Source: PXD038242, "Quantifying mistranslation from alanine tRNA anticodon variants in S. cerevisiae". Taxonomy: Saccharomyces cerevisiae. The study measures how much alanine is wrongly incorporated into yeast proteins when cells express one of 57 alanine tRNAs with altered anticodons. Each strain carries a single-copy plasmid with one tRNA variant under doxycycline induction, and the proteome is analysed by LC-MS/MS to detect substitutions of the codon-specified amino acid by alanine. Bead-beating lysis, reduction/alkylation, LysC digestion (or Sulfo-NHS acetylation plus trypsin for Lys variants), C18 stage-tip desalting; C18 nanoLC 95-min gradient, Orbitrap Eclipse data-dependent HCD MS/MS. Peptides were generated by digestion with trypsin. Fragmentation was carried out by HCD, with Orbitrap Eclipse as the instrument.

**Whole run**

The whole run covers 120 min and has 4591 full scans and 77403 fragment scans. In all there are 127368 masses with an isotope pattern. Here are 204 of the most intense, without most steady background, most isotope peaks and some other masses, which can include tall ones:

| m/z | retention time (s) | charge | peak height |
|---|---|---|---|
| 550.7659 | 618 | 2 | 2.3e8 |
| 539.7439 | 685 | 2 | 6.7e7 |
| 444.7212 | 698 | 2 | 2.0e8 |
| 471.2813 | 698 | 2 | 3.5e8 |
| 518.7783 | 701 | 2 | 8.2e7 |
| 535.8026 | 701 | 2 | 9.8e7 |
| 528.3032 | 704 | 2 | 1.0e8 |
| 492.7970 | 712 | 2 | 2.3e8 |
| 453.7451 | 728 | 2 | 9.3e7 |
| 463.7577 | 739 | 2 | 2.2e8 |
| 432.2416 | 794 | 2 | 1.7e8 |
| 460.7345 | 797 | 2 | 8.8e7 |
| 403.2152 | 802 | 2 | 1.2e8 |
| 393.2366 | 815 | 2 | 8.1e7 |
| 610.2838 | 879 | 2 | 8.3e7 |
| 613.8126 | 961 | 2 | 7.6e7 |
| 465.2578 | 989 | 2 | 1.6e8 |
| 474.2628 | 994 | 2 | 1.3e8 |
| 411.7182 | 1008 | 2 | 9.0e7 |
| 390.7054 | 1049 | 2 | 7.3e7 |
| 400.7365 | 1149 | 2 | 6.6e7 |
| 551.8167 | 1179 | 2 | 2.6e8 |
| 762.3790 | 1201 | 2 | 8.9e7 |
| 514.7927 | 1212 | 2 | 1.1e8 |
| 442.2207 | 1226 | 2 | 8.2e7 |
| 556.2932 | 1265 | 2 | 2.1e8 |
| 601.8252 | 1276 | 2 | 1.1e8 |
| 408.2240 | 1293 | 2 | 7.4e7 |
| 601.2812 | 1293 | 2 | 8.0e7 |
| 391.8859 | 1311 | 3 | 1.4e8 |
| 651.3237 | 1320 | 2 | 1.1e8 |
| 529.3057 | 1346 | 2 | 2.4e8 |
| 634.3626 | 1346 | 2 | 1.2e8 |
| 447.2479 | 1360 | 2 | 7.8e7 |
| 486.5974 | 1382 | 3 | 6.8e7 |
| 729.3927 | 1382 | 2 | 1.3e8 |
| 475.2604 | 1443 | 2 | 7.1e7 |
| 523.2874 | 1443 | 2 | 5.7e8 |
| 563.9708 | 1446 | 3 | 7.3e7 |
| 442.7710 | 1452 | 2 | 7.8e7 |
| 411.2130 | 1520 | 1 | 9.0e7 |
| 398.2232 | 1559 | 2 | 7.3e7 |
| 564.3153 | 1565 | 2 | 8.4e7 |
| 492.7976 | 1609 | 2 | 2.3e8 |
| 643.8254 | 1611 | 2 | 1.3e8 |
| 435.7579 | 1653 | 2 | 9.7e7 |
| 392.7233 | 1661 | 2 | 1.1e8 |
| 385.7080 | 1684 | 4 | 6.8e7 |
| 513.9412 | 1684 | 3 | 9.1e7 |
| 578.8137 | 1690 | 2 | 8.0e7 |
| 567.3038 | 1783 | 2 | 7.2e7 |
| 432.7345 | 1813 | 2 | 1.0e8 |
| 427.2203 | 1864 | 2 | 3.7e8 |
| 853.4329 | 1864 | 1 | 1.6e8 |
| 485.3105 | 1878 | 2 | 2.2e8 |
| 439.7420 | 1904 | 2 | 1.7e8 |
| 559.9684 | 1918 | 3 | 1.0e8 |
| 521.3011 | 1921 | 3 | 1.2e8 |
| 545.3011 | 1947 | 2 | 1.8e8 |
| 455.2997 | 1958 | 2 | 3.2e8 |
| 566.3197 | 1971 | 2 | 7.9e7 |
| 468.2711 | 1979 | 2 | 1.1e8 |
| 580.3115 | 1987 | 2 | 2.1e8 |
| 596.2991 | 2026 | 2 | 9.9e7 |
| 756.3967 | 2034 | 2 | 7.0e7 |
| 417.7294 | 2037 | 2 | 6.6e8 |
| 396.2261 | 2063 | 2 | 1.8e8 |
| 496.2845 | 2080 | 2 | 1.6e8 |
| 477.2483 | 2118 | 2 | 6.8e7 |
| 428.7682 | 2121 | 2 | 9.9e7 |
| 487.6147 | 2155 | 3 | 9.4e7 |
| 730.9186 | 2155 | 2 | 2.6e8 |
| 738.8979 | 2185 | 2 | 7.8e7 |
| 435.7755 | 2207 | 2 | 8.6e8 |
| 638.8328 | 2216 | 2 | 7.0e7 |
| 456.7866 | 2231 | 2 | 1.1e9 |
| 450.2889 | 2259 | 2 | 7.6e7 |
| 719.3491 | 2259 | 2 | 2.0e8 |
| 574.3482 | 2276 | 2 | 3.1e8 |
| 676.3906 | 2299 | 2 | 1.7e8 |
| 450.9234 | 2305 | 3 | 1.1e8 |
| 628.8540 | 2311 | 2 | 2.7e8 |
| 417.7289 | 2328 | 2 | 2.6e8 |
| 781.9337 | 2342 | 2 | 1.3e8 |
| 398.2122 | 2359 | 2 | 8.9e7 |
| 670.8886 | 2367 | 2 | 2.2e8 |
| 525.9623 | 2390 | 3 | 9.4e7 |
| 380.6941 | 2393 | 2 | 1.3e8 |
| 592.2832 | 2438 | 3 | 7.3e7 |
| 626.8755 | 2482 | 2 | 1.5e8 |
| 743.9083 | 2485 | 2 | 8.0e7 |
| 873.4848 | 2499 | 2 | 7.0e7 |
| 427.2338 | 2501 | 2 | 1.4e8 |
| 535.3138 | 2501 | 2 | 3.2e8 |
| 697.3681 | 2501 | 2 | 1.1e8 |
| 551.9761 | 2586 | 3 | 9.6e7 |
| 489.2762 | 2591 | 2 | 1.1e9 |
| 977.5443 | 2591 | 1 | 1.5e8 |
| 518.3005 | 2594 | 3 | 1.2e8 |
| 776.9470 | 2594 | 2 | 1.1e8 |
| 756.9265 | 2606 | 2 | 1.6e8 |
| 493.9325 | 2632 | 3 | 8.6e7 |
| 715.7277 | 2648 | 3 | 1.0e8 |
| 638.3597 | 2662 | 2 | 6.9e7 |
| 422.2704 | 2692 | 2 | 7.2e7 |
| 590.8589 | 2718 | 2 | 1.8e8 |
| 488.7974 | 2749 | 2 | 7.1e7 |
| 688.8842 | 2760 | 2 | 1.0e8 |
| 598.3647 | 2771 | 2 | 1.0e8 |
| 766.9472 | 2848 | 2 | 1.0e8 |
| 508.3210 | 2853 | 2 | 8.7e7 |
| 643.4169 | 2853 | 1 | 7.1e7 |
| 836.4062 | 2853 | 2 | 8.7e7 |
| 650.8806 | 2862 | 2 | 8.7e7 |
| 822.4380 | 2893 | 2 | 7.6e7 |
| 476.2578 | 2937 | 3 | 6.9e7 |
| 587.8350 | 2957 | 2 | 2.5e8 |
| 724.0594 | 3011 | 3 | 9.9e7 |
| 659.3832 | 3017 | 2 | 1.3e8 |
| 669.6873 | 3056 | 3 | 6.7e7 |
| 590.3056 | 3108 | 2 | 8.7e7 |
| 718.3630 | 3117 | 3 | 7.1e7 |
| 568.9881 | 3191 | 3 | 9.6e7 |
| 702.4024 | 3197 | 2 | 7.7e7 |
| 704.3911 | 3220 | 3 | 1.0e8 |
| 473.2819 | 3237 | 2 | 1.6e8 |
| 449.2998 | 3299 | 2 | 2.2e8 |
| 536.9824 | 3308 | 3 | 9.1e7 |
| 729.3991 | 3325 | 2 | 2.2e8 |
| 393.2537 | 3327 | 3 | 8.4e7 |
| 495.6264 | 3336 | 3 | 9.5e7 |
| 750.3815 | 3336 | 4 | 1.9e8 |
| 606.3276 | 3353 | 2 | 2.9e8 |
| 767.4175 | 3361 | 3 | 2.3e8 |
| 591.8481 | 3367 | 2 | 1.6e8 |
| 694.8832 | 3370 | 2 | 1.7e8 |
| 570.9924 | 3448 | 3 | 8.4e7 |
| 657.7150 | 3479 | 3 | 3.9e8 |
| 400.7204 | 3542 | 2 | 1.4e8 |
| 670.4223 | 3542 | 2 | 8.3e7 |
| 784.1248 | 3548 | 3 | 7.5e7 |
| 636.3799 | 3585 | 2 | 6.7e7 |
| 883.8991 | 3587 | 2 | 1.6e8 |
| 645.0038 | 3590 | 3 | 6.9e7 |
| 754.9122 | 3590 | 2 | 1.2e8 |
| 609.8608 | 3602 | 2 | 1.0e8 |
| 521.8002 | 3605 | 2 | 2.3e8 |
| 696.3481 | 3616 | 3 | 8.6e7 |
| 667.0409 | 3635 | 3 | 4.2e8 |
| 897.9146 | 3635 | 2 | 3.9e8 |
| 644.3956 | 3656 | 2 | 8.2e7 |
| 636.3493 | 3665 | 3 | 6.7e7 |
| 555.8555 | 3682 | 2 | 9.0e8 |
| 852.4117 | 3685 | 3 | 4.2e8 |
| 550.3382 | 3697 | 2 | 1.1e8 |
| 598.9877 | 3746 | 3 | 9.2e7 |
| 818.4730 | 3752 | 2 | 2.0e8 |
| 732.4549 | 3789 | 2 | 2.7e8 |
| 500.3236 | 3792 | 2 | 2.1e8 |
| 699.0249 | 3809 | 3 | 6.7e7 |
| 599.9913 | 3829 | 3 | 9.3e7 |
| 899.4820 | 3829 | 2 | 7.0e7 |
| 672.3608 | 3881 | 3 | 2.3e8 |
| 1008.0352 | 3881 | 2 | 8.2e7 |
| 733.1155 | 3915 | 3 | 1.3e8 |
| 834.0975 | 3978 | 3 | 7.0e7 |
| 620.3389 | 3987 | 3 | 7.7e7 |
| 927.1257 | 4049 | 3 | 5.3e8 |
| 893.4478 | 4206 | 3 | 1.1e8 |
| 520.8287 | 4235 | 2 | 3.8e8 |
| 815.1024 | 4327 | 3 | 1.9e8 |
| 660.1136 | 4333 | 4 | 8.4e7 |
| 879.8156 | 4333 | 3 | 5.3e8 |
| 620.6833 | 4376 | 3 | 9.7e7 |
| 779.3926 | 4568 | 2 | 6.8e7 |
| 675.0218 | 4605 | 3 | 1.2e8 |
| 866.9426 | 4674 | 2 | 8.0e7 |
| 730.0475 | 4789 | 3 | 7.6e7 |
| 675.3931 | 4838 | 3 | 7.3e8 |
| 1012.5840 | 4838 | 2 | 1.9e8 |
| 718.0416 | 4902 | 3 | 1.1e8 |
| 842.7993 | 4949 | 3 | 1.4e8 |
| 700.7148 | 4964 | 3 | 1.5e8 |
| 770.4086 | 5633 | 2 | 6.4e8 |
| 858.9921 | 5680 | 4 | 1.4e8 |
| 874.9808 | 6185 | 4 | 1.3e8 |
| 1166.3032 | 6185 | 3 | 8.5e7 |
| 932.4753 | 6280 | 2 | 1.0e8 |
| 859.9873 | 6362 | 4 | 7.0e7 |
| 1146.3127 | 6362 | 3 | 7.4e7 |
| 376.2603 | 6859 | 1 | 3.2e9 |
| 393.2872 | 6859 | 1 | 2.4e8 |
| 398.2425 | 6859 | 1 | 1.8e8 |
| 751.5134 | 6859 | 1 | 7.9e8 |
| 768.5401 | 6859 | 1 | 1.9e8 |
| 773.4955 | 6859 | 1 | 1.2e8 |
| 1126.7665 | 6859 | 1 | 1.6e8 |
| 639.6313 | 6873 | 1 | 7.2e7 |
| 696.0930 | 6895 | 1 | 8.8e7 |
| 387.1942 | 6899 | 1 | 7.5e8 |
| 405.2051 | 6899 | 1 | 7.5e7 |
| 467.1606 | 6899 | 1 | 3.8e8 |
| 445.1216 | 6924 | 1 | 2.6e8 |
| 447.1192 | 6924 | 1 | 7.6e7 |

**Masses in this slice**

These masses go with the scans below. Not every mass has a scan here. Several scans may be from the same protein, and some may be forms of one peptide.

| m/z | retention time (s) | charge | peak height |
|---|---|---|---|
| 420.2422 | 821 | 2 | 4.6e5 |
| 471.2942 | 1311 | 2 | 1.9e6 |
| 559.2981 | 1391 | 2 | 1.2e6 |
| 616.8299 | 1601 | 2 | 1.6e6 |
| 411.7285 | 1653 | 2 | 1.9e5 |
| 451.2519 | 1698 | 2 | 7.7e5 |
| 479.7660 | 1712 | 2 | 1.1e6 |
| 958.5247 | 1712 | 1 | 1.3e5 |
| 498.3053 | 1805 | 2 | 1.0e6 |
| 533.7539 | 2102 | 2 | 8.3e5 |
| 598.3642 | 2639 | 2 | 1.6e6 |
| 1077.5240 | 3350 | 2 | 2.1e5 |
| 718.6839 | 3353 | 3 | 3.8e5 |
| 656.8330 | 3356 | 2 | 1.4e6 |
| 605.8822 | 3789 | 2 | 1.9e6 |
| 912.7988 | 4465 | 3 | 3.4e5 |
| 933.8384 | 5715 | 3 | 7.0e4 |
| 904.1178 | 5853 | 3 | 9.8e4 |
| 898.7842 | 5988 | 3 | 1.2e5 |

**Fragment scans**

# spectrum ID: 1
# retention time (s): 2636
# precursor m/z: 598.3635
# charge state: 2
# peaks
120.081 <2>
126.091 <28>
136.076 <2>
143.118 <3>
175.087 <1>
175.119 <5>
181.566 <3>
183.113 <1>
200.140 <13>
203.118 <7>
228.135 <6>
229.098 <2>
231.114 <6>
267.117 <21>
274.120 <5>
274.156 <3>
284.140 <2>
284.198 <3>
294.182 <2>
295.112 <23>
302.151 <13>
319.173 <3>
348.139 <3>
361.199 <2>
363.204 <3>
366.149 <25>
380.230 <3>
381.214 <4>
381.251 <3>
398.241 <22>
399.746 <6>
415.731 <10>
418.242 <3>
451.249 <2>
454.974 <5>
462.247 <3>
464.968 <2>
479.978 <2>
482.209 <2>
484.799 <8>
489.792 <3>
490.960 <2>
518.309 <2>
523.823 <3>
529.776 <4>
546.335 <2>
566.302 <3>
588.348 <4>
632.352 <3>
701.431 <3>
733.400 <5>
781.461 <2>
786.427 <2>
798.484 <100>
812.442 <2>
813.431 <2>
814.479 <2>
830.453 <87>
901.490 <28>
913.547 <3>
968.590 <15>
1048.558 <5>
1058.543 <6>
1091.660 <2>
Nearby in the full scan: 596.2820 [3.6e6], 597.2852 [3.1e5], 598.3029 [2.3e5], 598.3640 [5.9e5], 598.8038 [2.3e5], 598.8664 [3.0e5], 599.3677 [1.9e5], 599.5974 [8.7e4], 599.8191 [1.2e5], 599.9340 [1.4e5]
Peptide: NLK(ac)PLK(ac)VGSR, probability 90%
From: ATP-dependent RNA helicase DBP10 (DBP10, Q12389)
Peak annotations: y1+ at 175.119, y3+ at 319.173, y4+ at 418.242, y5+ at 588.348, y6+ at 701.431, y7+ at 798.484, y7++ at 399.746, y8+ at 968.590, y8++ at 484.799, b2+ at 228.135, b3+ at 398.241, y7-NH3+ at 781.461, b3-H2O+ at 380.230, b3-NH3+ at 381.214, a2+ at 200.140, int(LK(ac)P) at 381.251, imm K(ac)-NH3 at 126.091, imm K(ac) at 143.118

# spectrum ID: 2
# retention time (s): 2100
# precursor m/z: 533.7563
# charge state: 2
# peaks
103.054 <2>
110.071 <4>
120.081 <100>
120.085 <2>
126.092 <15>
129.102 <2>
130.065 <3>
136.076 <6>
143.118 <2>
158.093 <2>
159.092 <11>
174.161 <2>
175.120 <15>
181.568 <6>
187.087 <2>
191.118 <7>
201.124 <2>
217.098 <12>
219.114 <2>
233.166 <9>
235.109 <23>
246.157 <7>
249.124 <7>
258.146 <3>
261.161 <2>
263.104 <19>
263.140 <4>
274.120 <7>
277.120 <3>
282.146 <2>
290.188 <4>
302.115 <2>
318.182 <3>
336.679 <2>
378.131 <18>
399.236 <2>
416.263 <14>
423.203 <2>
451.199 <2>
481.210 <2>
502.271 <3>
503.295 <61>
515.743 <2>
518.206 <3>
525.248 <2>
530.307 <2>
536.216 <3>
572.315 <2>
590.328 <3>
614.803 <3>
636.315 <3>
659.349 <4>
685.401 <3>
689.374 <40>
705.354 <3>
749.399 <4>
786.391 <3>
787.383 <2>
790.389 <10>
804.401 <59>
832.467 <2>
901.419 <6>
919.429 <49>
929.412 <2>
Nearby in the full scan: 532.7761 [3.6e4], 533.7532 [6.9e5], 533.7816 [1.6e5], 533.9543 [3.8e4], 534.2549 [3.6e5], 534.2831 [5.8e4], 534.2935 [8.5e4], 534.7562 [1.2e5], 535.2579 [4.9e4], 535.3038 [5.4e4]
Peptide: FDDWSK(ac)AR, probability 90%
From: ATP-dependent RNA helicase DBP10 (DBP10, Q12389)
Peak annotations: y1+ at 175.120, y2+ at 246.157, y3+ at 416.263, y4+ at 503.295, y5+ at 689.374, y6+ at 804.401, y7+ at 919.429, b2+ at 263.104, b3+ at 378.131, y1-NH3+ at 158.093, y3-NH3+ at 399.236, y5-NH3++ at 336.679, y6-H2O+ at 786.391, y6-NH3+ at 787.383, y7-H2O+ at 901.419, a2+ at 235.109, int(SK(ac)) at 258.146, int(WS) at 274.120, int(DW) at 302.115, imm F at 120.081, imm K(ac)-NH3 at 126.092, imm K(ac) at 143.118, imm W at 159.092

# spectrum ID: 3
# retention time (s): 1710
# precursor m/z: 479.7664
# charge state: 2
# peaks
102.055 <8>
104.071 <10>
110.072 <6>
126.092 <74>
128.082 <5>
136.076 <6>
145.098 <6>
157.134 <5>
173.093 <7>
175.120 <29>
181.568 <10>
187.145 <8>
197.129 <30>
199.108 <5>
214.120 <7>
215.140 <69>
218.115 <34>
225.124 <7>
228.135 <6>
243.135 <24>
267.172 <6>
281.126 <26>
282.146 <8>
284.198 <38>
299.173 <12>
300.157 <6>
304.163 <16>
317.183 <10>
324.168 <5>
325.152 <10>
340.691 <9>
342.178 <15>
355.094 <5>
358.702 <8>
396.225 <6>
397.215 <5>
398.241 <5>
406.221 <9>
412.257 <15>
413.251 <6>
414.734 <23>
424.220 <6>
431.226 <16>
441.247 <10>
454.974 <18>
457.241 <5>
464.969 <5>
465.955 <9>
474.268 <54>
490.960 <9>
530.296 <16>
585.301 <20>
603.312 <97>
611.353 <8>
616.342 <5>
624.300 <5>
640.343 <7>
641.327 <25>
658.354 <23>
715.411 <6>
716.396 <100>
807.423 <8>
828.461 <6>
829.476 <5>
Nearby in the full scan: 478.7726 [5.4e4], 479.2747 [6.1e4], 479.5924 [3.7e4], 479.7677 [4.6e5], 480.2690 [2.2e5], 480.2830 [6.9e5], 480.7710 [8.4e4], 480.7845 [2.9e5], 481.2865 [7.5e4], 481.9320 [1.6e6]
Peptide: ELLEK(ac)ER, probability 95%
From: ATP-dependent RNA helicase DBP10 (DBP10, Q12389)
Peak annotations: y1+ at 175.120, y2+ at 304.163, y3+ at 474.268, y4+ at 603.312, y5+ at 716.396, y5++ at 358.702, y6+ at 829.476, b2+ at 243.135, y3-NH3+ at 457.241, y4-H2O+ at 585.301, b2-H2O+ at 225.124, a1+ at 102.055, a2+ at 215.140, int(EK(ac)-H2O) at 282.146, int(EK(ac)) at 300.157, imm K(ac)-NH3 at 126.092

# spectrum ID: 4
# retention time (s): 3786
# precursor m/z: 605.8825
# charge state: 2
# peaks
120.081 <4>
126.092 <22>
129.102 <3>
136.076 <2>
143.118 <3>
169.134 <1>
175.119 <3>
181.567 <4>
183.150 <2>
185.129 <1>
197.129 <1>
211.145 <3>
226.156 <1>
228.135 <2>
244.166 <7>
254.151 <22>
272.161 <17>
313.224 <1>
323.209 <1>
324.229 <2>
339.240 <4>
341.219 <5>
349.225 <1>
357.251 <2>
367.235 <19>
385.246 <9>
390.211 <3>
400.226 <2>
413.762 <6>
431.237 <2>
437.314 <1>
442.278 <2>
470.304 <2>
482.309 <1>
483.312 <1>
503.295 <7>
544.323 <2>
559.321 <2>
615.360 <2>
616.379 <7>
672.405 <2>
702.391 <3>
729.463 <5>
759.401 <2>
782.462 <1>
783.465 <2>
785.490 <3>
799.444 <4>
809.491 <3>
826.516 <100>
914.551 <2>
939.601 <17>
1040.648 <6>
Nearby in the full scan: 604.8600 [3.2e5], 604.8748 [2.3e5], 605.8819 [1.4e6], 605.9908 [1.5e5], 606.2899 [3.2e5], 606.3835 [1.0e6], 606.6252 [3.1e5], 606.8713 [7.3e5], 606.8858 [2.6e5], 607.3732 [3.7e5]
Peptide: K(ac)TIPLILQSR, probability 99%
From: ATP-dependent RNA helicase DBP10 (DBP10, Q12389)
Peak annotations: y1+ at 175.119, y3+ at 390.211, y4+ at 503.295, y5+ at 616.379, y6+ at 729.463, y7+ at 826.516, y7++ at 413.762, y8+ at 939.601, y8++ at 470.304, y9+ at 1040.648, b2+ at 272.161, b3+ at 385.246, y7-NH3+ at 809.491, b2-H2O+ at 254.151, b3-H2O+ at 367.235, a1+ at 143.118, a2+ at 244.166, a3+ at 357.251, int(IP-CO) at 183.150, int(IP) at 211.145, int(IPL) at 324.229, int(IPLI) at 437.314, imm K(ac)-NH3 at 126.092

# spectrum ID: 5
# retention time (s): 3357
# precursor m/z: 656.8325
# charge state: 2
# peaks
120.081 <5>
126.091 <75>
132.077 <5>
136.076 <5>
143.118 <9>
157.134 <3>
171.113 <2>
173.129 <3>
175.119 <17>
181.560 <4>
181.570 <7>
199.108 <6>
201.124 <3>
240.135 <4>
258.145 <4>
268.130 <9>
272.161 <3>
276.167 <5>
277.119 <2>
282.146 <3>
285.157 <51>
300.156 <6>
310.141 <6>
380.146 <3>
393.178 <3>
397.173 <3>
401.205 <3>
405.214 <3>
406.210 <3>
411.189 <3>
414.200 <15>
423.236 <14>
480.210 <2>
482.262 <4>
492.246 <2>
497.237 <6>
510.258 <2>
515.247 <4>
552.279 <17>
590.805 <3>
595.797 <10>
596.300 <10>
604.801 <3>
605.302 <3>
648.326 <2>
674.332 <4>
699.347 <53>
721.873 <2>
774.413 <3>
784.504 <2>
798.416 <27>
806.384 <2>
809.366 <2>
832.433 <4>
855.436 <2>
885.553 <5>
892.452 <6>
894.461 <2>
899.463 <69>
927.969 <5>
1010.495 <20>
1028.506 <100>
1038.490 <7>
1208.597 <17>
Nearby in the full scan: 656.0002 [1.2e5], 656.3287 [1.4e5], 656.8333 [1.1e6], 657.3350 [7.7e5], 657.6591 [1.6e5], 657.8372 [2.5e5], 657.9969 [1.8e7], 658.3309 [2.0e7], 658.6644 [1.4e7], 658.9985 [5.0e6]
Peptide: NK(ac)ETVFEFTR, probability 98%
From: ATP-dependent RNA helicase DBP10 (DBP10, Q12389)
Peak annotations: y1+ at 175.119, y2+ at 276.167, y3+ at 423.236, y4+ at 552.279, y5+ at 699.347, y6+ at 798.416, y7+ at 899.463, y8+ at 1028.506, b2+ at 285.157, b3+ at 414.200, b4+ at 515.247, y3-NH3+ at 406.210, y8-H2O+ at 1010.495, y9-H2O++ at 590.805, b2-NH3+ at 268.130, b3-NH3+ at 397.173, b4-H2O+ at 497.237, b5-H2O+ at 596.300, int(TV-CO) at 173.129, int(TV) at 201.124, int(K(ac)E-CO) at 272.161, int(FE) at 277.119, int(K(ac)E-H2O) at 282.146, int(K(ac)E) at 300.156, int(K(ac)ET) at 401.205, imm F at 120.081, imm K(ac)-NH3 at 126.091, imm K(ac) at 143.118

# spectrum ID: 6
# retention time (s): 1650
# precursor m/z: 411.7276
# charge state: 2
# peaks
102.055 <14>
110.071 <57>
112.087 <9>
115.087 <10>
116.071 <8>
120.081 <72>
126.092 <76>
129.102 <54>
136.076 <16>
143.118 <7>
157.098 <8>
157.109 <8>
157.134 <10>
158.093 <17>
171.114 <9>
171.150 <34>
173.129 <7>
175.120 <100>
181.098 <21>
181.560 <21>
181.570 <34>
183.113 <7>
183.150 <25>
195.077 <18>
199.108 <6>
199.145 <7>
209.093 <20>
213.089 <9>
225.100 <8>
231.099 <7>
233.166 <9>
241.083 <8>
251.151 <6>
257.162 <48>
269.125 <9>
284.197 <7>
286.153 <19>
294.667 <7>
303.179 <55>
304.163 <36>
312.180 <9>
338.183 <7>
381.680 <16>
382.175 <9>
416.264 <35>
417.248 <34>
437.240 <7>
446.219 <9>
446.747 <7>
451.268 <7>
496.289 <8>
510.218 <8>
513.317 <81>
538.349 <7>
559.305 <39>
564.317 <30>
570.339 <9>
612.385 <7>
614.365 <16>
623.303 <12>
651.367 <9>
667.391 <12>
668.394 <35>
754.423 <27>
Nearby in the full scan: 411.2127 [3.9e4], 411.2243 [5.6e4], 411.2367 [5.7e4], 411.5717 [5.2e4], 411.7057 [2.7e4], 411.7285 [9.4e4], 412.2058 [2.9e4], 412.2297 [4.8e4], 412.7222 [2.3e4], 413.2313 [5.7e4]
Peptide: (pyro)-QPTPIQR, probability 99%
From: ATP-dependent RNA helicase DBP10 (DBP10, Q12389)
Peak annotations: y1+ at 175.120, y2+ at 303.179, y3+ at 416.264, y4+ at 513.317, y4++ at 257.162, y5+ at 614.365, b2+ at 209.093, y1-H2O+ at 157.109, y1-NH3+ at 158.093, y2-NH3+ at 286.153, y4-NH3+ at 496.289, a2+ at 181.098, imm R-NH3 at 112.087

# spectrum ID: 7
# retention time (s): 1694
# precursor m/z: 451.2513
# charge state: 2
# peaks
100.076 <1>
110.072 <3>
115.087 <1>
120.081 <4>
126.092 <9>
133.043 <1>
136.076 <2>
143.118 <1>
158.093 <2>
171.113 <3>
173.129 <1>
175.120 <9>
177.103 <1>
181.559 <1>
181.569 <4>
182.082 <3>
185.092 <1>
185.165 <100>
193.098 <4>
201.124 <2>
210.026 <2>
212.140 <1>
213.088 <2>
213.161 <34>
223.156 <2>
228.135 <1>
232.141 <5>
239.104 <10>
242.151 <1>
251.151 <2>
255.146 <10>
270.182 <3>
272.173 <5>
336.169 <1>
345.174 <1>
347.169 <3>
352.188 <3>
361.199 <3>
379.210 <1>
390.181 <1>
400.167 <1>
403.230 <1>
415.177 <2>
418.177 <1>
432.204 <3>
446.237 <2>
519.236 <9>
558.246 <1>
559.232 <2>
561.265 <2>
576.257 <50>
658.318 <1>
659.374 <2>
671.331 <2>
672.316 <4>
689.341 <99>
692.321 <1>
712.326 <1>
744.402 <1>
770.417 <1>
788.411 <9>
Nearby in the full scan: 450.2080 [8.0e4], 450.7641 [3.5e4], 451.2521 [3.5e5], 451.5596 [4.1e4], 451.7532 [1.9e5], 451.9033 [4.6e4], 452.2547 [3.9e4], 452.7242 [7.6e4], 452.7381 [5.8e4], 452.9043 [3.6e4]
Peptide: LVLGSC(cam)PR, probability 99%
From: ATP-dependent RNA helicase DBP10 (DBP10, Q12389)
Peak annotations: y1+ at 175.120, y2+ at 272.173, y3+ at 432.204, y4+ at 519.236, y5+ at 576.257, y6+ at 689.341, y6++ at 345.174, y7+ at 788.411, b2+ at 213.161, y1-NH3+ at 158.093, y2-NH3+ at 255.146, y3-NH3+ at 415.177, y5-H2O+ at 558.246, y5-NH3+ at 559.232, y6-H2O+ at 671.331, y6-NH3+ at 672.316, y6-H2O++ at 336.169, a2+ at 185.165, int(LG-CO) at 143.118, int(LG) at 171.113, int(VLG) at 270.182, int(LGSC(cam)) at 418.177, imm C(cam) at 133.043

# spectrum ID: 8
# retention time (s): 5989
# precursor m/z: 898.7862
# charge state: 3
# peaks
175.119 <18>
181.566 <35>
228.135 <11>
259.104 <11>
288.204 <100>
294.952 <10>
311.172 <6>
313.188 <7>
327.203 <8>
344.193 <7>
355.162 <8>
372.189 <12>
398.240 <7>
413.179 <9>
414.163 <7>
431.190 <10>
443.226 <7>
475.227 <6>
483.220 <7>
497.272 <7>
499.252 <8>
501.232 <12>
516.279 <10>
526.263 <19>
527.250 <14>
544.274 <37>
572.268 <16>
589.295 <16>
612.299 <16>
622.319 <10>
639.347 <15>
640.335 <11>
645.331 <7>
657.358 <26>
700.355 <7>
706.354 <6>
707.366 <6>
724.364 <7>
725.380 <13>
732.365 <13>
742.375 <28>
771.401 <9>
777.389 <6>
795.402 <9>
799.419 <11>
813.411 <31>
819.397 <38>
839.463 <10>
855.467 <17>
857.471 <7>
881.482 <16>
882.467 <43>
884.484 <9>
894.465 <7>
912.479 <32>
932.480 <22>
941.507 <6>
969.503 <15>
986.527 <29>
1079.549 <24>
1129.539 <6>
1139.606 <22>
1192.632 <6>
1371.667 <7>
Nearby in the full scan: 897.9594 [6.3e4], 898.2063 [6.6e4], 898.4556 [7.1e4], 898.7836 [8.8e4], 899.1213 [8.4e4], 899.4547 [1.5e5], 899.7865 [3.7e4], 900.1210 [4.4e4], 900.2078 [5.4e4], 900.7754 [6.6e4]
Peptide: LDAETK(ac)VSENLEMLFLSSK(ac)NADR, probability 85%
From: ATP-dependent RNA helicase DBP10 (DBP10, Q12389)
Peak annotations: y1+ at 175.119, y4+ at 475.227, y5+ at 645.331, y6+ at 732.365, y7+ at 819.397, y8+ at 932.480, y9+ at 1079.549, y10+ at 1192.632, b6+ at 700.355, b7+ at 799.419, b10+ at 1129.539, b12+ at 1371.667

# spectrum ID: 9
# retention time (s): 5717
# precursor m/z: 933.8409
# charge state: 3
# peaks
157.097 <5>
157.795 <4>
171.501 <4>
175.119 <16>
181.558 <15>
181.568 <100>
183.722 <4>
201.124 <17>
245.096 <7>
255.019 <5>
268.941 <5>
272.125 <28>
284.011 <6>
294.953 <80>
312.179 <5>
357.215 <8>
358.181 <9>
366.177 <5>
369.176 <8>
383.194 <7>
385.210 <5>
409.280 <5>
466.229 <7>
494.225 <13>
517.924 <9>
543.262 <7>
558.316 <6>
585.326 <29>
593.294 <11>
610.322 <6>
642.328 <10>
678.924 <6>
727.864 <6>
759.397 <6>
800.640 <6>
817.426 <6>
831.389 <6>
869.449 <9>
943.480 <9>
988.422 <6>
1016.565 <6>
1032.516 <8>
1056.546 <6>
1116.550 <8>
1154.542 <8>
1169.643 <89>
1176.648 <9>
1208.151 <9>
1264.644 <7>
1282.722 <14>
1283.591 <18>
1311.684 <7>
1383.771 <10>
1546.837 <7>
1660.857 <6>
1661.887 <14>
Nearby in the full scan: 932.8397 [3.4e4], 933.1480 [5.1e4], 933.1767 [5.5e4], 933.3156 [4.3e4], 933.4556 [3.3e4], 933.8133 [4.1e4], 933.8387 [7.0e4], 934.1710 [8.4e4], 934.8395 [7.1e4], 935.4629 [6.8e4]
Peptide: GVDIPM(ox)LANVINYTLPGSSK(ac)IFVHR, probability 90%
From: ATP-dependent RNA helicase DBP10 (DBP10, Q12389)
Peak annotations: y1+ at 175.119, y2+ at 312.179, y4+ at 558.316, y10+ at 1169.643, y10++ at 585.326, y11+ at 1282.722, y12+ at 1383.771, y13+ at 1546.837, y21++ at 1208.151, b2+ at 157.097, b3+ at 272.125, b4+ at 385.210, b20-NH3++ at 1056.546, a4+ at 357.215, int(IPM(ox)) at 358.181, int(PM(ox)LAN) at 543.262, int(PM(ox)LANV) at 642.328

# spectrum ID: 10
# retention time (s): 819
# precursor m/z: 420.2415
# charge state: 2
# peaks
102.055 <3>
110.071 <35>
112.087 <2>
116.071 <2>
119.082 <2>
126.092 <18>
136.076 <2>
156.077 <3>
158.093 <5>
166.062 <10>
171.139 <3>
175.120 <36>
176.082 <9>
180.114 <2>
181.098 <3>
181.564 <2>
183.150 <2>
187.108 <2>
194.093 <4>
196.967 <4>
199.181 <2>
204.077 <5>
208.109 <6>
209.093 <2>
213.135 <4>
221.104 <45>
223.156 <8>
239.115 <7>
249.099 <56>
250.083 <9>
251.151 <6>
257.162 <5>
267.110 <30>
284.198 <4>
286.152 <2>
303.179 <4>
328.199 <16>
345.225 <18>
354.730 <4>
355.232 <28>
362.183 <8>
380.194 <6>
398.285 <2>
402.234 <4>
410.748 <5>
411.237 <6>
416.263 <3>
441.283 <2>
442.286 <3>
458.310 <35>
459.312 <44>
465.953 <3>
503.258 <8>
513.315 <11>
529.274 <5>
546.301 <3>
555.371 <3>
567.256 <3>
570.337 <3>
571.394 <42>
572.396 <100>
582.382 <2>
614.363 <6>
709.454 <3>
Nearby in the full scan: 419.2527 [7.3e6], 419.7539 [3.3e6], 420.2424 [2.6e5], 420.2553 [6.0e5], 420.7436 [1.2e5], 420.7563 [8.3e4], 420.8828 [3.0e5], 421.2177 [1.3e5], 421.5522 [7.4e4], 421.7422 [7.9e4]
Against scan 6, this peptide measures about 17.03 Da heavier. The peaks in common include scan 6's y1+, y2+, y3+, y4+, y4++ and y5+.
Peptide: QPTPIQR, probability 90%
From: ATP-dependent RNA helicase DBP10 (DBP10, Q12389)
Peak annotations: y1+ at 175.120, y2+ at 303.179, y3+ at 416.263, y4+ at 513.315, y4++ at 257.162, y5+ at 614.363, y1-NH3+ at 158.093, y2-NH3+ at 286.152, b2-H2O+ at 208.109, b2-NH3+ at 209.093, parent-H2O++ at 411.237, imm R-NH3 at 112.087

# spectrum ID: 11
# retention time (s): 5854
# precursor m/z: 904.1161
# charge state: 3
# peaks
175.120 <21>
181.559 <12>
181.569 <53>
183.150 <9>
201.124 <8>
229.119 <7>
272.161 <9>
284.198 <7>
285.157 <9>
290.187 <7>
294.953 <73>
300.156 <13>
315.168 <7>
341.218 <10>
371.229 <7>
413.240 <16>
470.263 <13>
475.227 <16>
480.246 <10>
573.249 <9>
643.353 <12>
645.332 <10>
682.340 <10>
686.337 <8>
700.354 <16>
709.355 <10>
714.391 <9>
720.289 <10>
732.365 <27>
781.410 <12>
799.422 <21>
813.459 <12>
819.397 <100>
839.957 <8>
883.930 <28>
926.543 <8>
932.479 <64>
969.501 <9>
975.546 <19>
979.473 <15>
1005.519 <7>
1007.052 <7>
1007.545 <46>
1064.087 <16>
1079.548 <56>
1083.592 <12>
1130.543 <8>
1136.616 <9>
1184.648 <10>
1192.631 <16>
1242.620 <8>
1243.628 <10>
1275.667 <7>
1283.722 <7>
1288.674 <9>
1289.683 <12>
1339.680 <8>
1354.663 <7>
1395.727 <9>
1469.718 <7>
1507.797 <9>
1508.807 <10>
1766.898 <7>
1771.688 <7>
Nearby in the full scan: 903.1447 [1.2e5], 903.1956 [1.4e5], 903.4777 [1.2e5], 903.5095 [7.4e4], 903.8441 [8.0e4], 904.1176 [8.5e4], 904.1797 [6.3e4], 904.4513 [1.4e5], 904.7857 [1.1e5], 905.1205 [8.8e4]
Compared with scan 8, the neutral mass is about 15.99 Da heavier. Shared peaks include that scan's y1+, y4+, y5+, y6+, y7+, y8+, y9+ and y10+.
Peptide: LDAETK(ac)VSENLEM(ox)LFLSSK(ac)NADR, probability 90%
From: ATP-dependent RNA helicase DBP10 (DBP10, Q12389)
Peak annotations: y1+ at 175.120, y4+ at 475.227, y5+ at 645.332, y6+ at 732.365, y7+ at 819.397, y8+ at 932.479, y9+ at 1079.548, y10+ at 1192.631, y11+ at 1339.680, b2+ at 229.119, b3+ at 300.156, b6+ at 700.354, b7+ at 799.422, b11+ at 1242.620, b12++ at 686.337, y11-CH4SO+ at 1275.667, b6-H2O+ at 682.340, b7-H2O+ at 781.410, a2+ at 201.124, a3+ at 272.161, int(K(ac)N) at 285.157, int(TK(ac)V) at 371.229, b11+ 13C at 1243.628

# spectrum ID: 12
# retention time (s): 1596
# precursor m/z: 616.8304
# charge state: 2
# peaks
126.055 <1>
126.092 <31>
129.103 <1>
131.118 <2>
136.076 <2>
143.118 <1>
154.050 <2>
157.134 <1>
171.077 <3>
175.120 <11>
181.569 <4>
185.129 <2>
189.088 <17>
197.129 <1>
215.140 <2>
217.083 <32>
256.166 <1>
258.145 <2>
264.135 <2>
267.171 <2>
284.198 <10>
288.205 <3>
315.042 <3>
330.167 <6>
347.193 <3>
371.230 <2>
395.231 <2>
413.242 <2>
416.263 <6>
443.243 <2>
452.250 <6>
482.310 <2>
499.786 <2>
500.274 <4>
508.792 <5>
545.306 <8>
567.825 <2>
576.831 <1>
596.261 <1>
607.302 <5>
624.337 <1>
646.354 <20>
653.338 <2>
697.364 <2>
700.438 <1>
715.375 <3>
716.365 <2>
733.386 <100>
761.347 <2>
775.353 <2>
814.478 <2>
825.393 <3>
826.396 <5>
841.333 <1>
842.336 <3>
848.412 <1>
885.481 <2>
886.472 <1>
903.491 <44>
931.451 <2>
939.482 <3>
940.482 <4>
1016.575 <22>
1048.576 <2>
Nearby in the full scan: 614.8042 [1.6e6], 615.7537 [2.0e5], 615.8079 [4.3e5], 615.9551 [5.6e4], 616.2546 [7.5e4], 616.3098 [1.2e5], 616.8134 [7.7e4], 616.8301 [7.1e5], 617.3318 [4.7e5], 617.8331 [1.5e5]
Peptide: SELK(ac)STEQIR, probability 99%
From: ATP-dependent RNA helicase DBP10 (DBP10, Q12389)
Peak annotations: y1+ at 175.120, y2+ at 288.205, y3+ at 416.263, y4+ at 545.306, y5+ at 646.354, y6+ at 733.386, y7+ at 903.491, y7++ at 452.250, y8+ at 1016.575, y8++ at 508.792, b2+ at 217.083, b3+ at 330.167, b4+ at 500.274, y6-H2O+ at 715.375, y6-NH3+ at 716.365, y7-H2O+ at 885.481, y7-NH3+ at 886.472, y7-H2O++ at 443.243, y8-H2O++ at 499.786, a2+ at 189.088, int(K(ac)S) at 258.145, int(LK(ac)) at 284.198, int(LK(ac)S) at 371.230, int(ELK(ac)-H2O) at 395.231, int(ELK(ac)) at 413.242, imm K(ac)-NH3 at 126.092, imm K(ac) at 143.118

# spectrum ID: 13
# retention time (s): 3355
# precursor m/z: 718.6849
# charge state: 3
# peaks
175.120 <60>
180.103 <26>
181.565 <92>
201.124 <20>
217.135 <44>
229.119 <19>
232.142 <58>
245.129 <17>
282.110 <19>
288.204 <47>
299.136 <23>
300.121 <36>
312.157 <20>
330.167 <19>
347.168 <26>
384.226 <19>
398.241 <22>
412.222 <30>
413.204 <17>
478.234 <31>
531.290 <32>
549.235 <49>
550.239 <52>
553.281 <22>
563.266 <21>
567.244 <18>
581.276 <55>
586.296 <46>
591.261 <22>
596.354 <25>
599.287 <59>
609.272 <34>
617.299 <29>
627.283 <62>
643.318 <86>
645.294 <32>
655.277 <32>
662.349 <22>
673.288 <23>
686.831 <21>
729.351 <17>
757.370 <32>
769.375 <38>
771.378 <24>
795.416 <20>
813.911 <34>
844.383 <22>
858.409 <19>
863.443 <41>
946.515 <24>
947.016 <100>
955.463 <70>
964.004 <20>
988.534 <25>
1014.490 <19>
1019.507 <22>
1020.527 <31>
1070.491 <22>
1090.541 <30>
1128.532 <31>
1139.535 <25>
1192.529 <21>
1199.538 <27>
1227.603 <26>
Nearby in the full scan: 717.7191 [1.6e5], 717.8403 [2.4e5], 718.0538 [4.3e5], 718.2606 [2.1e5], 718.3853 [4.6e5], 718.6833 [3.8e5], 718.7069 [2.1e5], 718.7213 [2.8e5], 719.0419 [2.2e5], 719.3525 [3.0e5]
Peptide: ETSIPSNLLEDPSQGPAAN(deam)GR, probability 99%
From: ATP-dependent RNA helicase DBP10 (DBP10, Q12389)
Peak annotations: y1+ at 175.120, y2+ at 232.142, y3+ at 347.168, y6+ at 586.296, y7+ at 643.318, y8+ at 771.378, y9+ at 858.409, y10+ at 955.463, y10++ at 478.234, y11+ at 1070.491, y12+ at 1199.538, b7+ at 729.351, y12-H2O++ at 591.261, b3-H2O+ at 300.121, b4-H2O+ at 413.204, int(PSN) at 299.136, int(IPSN) at 412.222

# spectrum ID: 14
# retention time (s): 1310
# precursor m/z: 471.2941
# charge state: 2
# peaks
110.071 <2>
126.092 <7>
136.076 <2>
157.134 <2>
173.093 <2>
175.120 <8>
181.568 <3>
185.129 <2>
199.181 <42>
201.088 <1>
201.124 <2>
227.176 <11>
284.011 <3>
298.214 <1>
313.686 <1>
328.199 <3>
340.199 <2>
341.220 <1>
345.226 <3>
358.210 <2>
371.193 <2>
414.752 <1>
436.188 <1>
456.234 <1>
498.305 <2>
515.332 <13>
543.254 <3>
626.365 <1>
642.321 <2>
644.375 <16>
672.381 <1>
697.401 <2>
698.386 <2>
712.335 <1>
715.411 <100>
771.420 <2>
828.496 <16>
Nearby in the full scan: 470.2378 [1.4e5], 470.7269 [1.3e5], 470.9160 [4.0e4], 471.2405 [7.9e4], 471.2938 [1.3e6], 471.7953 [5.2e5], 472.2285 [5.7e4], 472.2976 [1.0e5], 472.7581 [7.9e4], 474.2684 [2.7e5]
Peptide: IIAEK(ac)K(ac)R, probability 90%
From: ATP-dependent RNA helicase DBP10 (DBP10, Q12389)
Peak annotations: y1+ at 175.120, y2+ at 345.226, y3+ at 515.332, y4+ at 644.375, y5+ at 715.411, y5++ at 358.210, y6+ at 828.496, y6++ at 414.752, b2+ at 227.176, b3+ at 298.214, y2-NH3+ at 328.199, y3-NH3+ at 498.305, y4-H2O+ at 626.365, y4-H2O++ at 313.686, y5-H2O+ at 697.401, y5-NH3+ at 698.386, a2+ at 199.181, int(IA-CO) at 157.134, int(AE-CO) at 173.093, int(IA) at 185.129, int(AE) at 201.088, int(K(ac)K(ac)) at 341.220, int(AEK(ac)) at 371.193, imm K(ac)-NH3 at 126.092

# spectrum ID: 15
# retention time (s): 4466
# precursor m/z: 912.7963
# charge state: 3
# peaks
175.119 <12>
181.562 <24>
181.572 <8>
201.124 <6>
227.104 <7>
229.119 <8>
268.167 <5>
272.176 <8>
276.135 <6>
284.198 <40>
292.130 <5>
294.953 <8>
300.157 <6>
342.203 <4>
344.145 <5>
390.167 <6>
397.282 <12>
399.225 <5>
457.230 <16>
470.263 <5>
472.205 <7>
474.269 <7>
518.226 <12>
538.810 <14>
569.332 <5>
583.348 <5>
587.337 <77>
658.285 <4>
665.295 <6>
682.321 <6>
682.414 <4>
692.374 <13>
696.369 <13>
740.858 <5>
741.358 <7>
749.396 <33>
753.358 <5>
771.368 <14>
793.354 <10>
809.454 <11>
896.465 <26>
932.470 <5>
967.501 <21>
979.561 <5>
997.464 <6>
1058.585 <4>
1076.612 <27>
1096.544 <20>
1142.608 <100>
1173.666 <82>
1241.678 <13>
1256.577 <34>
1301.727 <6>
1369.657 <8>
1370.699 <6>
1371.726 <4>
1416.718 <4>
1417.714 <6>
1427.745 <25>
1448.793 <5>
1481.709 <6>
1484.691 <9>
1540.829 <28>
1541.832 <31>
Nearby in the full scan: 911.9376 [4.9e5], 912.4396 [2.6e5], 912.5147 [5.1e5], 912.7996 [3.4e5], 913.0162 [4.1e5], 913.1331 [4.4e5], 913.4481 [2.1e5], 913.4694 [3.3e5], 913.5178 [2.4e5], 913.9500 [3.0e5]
Peptide: WIDEGK(ac)PEYQFQPPK(ac)LSYTK(ac)R, probability 85%
From: ATP-dependent RNA helicase DBP10 (DBP10, Q12389)
Peak annotations: y1+ at 175.119, y5+ at 696.369, y6+ at 809.454, y7+ at 979.561, y8+ at 1076.612, y8++ at 538.810, y9+ at 1173.666, y9++ at 587.337, y10+ at 1301.727, y11+ at 1448.793, b6+ at 771.368, b8+ at 997.464, b6-H2O+ at 753.358, a2+ at 272.176, int(PEY) at 390.167, int(DEGK(ac)) at 472.205, int(PEYQ) at 518.226, int(PEYQF) at 665.295, int(PEYQFQ) at 793.354

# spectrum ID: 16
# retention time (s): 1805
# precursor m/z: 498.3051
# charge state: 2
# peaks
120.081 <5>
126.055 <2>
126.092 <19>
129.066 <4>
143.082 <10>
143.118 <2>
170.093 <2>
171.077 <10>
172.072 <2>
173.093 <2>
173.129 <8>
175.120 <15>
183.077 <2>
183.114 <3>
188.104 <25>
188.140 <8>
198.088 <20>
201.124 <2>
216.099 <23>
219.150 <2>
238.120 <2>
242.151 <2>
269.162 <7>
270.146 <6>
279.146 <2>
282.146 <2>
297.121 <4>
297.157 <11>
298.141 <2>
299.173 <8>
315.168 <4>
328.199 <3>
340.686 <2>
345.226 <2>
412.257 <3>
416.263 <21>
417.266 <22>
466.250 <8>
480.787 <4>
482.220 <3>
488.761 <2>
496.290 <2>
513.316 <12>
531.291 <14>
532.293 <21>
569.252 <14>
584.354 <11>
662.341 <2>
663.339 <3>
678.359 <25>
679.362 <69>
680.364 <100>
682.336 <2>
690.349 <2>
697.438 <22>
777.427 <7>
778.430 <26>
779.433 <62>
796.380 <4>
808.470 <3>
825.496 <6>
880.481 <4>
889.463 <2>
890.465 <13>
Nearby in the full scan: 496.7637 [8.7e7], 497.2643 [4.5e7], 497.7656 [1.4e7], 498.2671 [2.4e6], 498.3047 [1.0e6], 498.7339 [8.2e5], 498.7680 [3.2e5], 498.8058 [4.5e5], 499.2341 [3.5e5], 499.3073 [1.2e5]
Peptide: K(ac)QLAPIQR, probability 98%
From: ATP-dependent RNA helicase DBP10 (DBP10, Q12389)
Peak annotations: y1+ at 175.120, y3+ at 416.263, y4+ at 513.316, y5+ at 584.354, y6+ at 697.438, y7+ at 825.496, b2+ at 299.173, b3+ at 412.257, b4++ at 242.151, y4-NH3+ at 496.290, y7-NH3+ at 808.470, b2-NH3+ at 282.146, a1+ at 143.118, imm K(ac)-NH3 at 126.092

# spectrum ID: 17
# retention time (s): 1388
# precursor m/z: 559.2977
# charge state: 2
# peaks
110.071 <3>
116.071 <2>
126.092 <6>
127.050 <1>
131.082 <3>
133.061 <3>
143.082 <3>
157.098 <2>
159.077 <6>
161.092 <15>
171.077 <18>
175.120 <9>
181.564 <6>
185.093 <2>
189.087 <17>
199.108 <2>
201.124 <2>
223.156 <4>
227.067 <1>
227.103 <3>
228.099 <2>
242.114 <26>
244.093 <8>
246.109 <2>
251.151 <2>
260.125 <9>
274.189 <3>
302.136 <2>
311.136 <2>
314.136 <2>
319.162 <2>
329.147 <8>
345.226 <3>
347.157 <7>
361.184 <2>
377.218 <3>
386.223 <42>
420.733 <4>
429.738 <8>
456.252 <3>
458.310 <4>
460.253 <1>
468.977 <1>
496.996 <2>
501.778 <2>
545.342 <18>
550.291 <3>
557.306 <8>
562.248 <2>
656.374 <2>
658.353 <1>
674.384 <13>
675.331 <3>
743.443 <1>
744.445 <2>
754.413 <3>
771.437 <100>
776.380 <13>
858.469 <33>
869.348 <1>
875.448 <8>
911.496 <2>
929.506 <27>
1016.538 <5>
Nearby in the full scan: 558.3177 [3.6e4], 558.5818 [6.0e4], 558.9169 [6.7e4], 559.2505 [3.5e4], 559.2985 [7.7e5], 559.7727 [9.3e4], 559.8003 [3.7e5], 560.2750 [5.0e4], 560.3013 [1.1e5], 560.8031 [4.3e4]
Peptide: TSASPESLK(ac)R, probability 99%
From: ATP-dependent RNA helicase DBP10 (DBP10, Q12389)
Peak annotations: y1+ at 175.120, y2+ at 345.226, y3+ at 458.310, y4+ at 545.342, y5+ at 674.384, y6+ at 771.437, y6++ at 386.223, y7+ at 858.469, y7++ at 429.738, y8+ at 929.506, y9+ at 1016.538, b2+ at 189.087, b3+ at 260.125, b4+ at 347.157, y5-H2O+ at 656.374, y6-NH3+ at 754.413, y6-H2O++ at 377.218, y7-H2O++ at 420.733, y8-H2O+ at 911.496, y8-H2O++ at 456.252, b2-H2O+ at 171.077, b3-H2O+ at 242.114, b4-H2O+ at 329.147, a2+ at 161.092, a4+ at 319.162, parent-H2O++ at 550.291, int(SA-CO) at 131.082, int(SP-CO) at 157.098, int(SA) at 159.077, int(SP) at 185.093, int(PE-CO) at 199.108, int(SL) at 201.124, int(PE) at 227.103, int(SAS-H2O) at 228.099, int(SAS) at 246.109, int(SPE) at 314.136, imm K(ac)-NH3 at 126.092
Likely also present: DQVTLEEER [z=2] - b2+ at 244.093, y4+ at 562.248, y5+ at 675.331, y6+ at 776.380, y7+ at 875.448

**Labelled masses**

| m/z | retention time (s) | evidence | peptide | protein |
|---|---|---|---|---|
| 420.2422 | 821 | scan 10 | QPTPIQR | DBP10 |
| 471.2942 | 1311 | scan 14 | IIAEK(ac)K(ac)R | DBP10 |
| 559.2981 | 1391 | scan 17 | TSASPESLK(ac)R | DBP10 |
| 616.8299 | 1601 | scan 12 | SELK(ac)STEQIR | DBP10 |
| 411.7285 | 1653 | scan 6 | (pyro)-QPTPIQR | DBP10 |
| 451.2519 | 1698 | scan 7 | LVLGSC(cam)PR | DBP10 |
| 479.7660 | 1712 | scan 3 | ELLEK(ac)ER | DBP10 |
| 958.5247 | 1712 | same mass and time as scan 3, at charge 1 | ELLEK(ac)ER | DBP10 |
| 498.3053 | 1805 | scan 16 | K(ac)QLAPIQR | DBP10 |
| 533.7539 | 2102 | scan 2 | FDDWSK(ac)AR | DBP10 |
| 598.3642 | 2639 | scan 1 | NLK(ac)PLK(ac)VGSR | DBP10 |
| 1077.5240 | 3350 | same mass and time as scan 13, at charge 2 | ETSIPSNLLEDPSQGPAAN(deam)GR | DBP10 |
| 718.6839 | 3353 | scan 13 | ETSIPSNLLEDPSQGPAAN(deam)GR | DBP10 |
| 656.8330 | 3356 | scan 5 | NK(ac)ETVFEFTR | DBP10 |
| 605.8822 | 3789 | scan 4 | K(ac)TIPLILQSR | DBP10 |
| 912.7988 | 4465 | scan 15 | WIDEGK(ac)PEYQFQPPK(ac)LSYTK(ac)R | DBP10 |
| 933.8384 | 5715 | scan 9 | GVDIPM(ox)LANVINYTLPGSSK(ac)IFVHR | DBP10 |
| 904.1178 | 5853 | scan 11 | LDAETK(ac)VSENLEM(ox)LFLSSK(ac)NADR | DBP10 |
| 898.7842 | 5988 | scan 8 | LDAETK(ac)VSENLEMLFLSSK(ac)NADR | DBP10 |

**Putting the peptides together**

- Scans 1, 2, 3, 4, 5, 6, 7, 8, 9, 10, 11, 12, 13, 14, 15, 16 and 17: 15 peptides of ATP-dependent RNA helicase DBP10 (DBP10, Q12389). These scans cover residues 159-175, 342-364, 495-519, 572-600, 639-648, 684-693, 708-715, 722-728, 874-912, 964-973 and 977-983 of its 995 residues.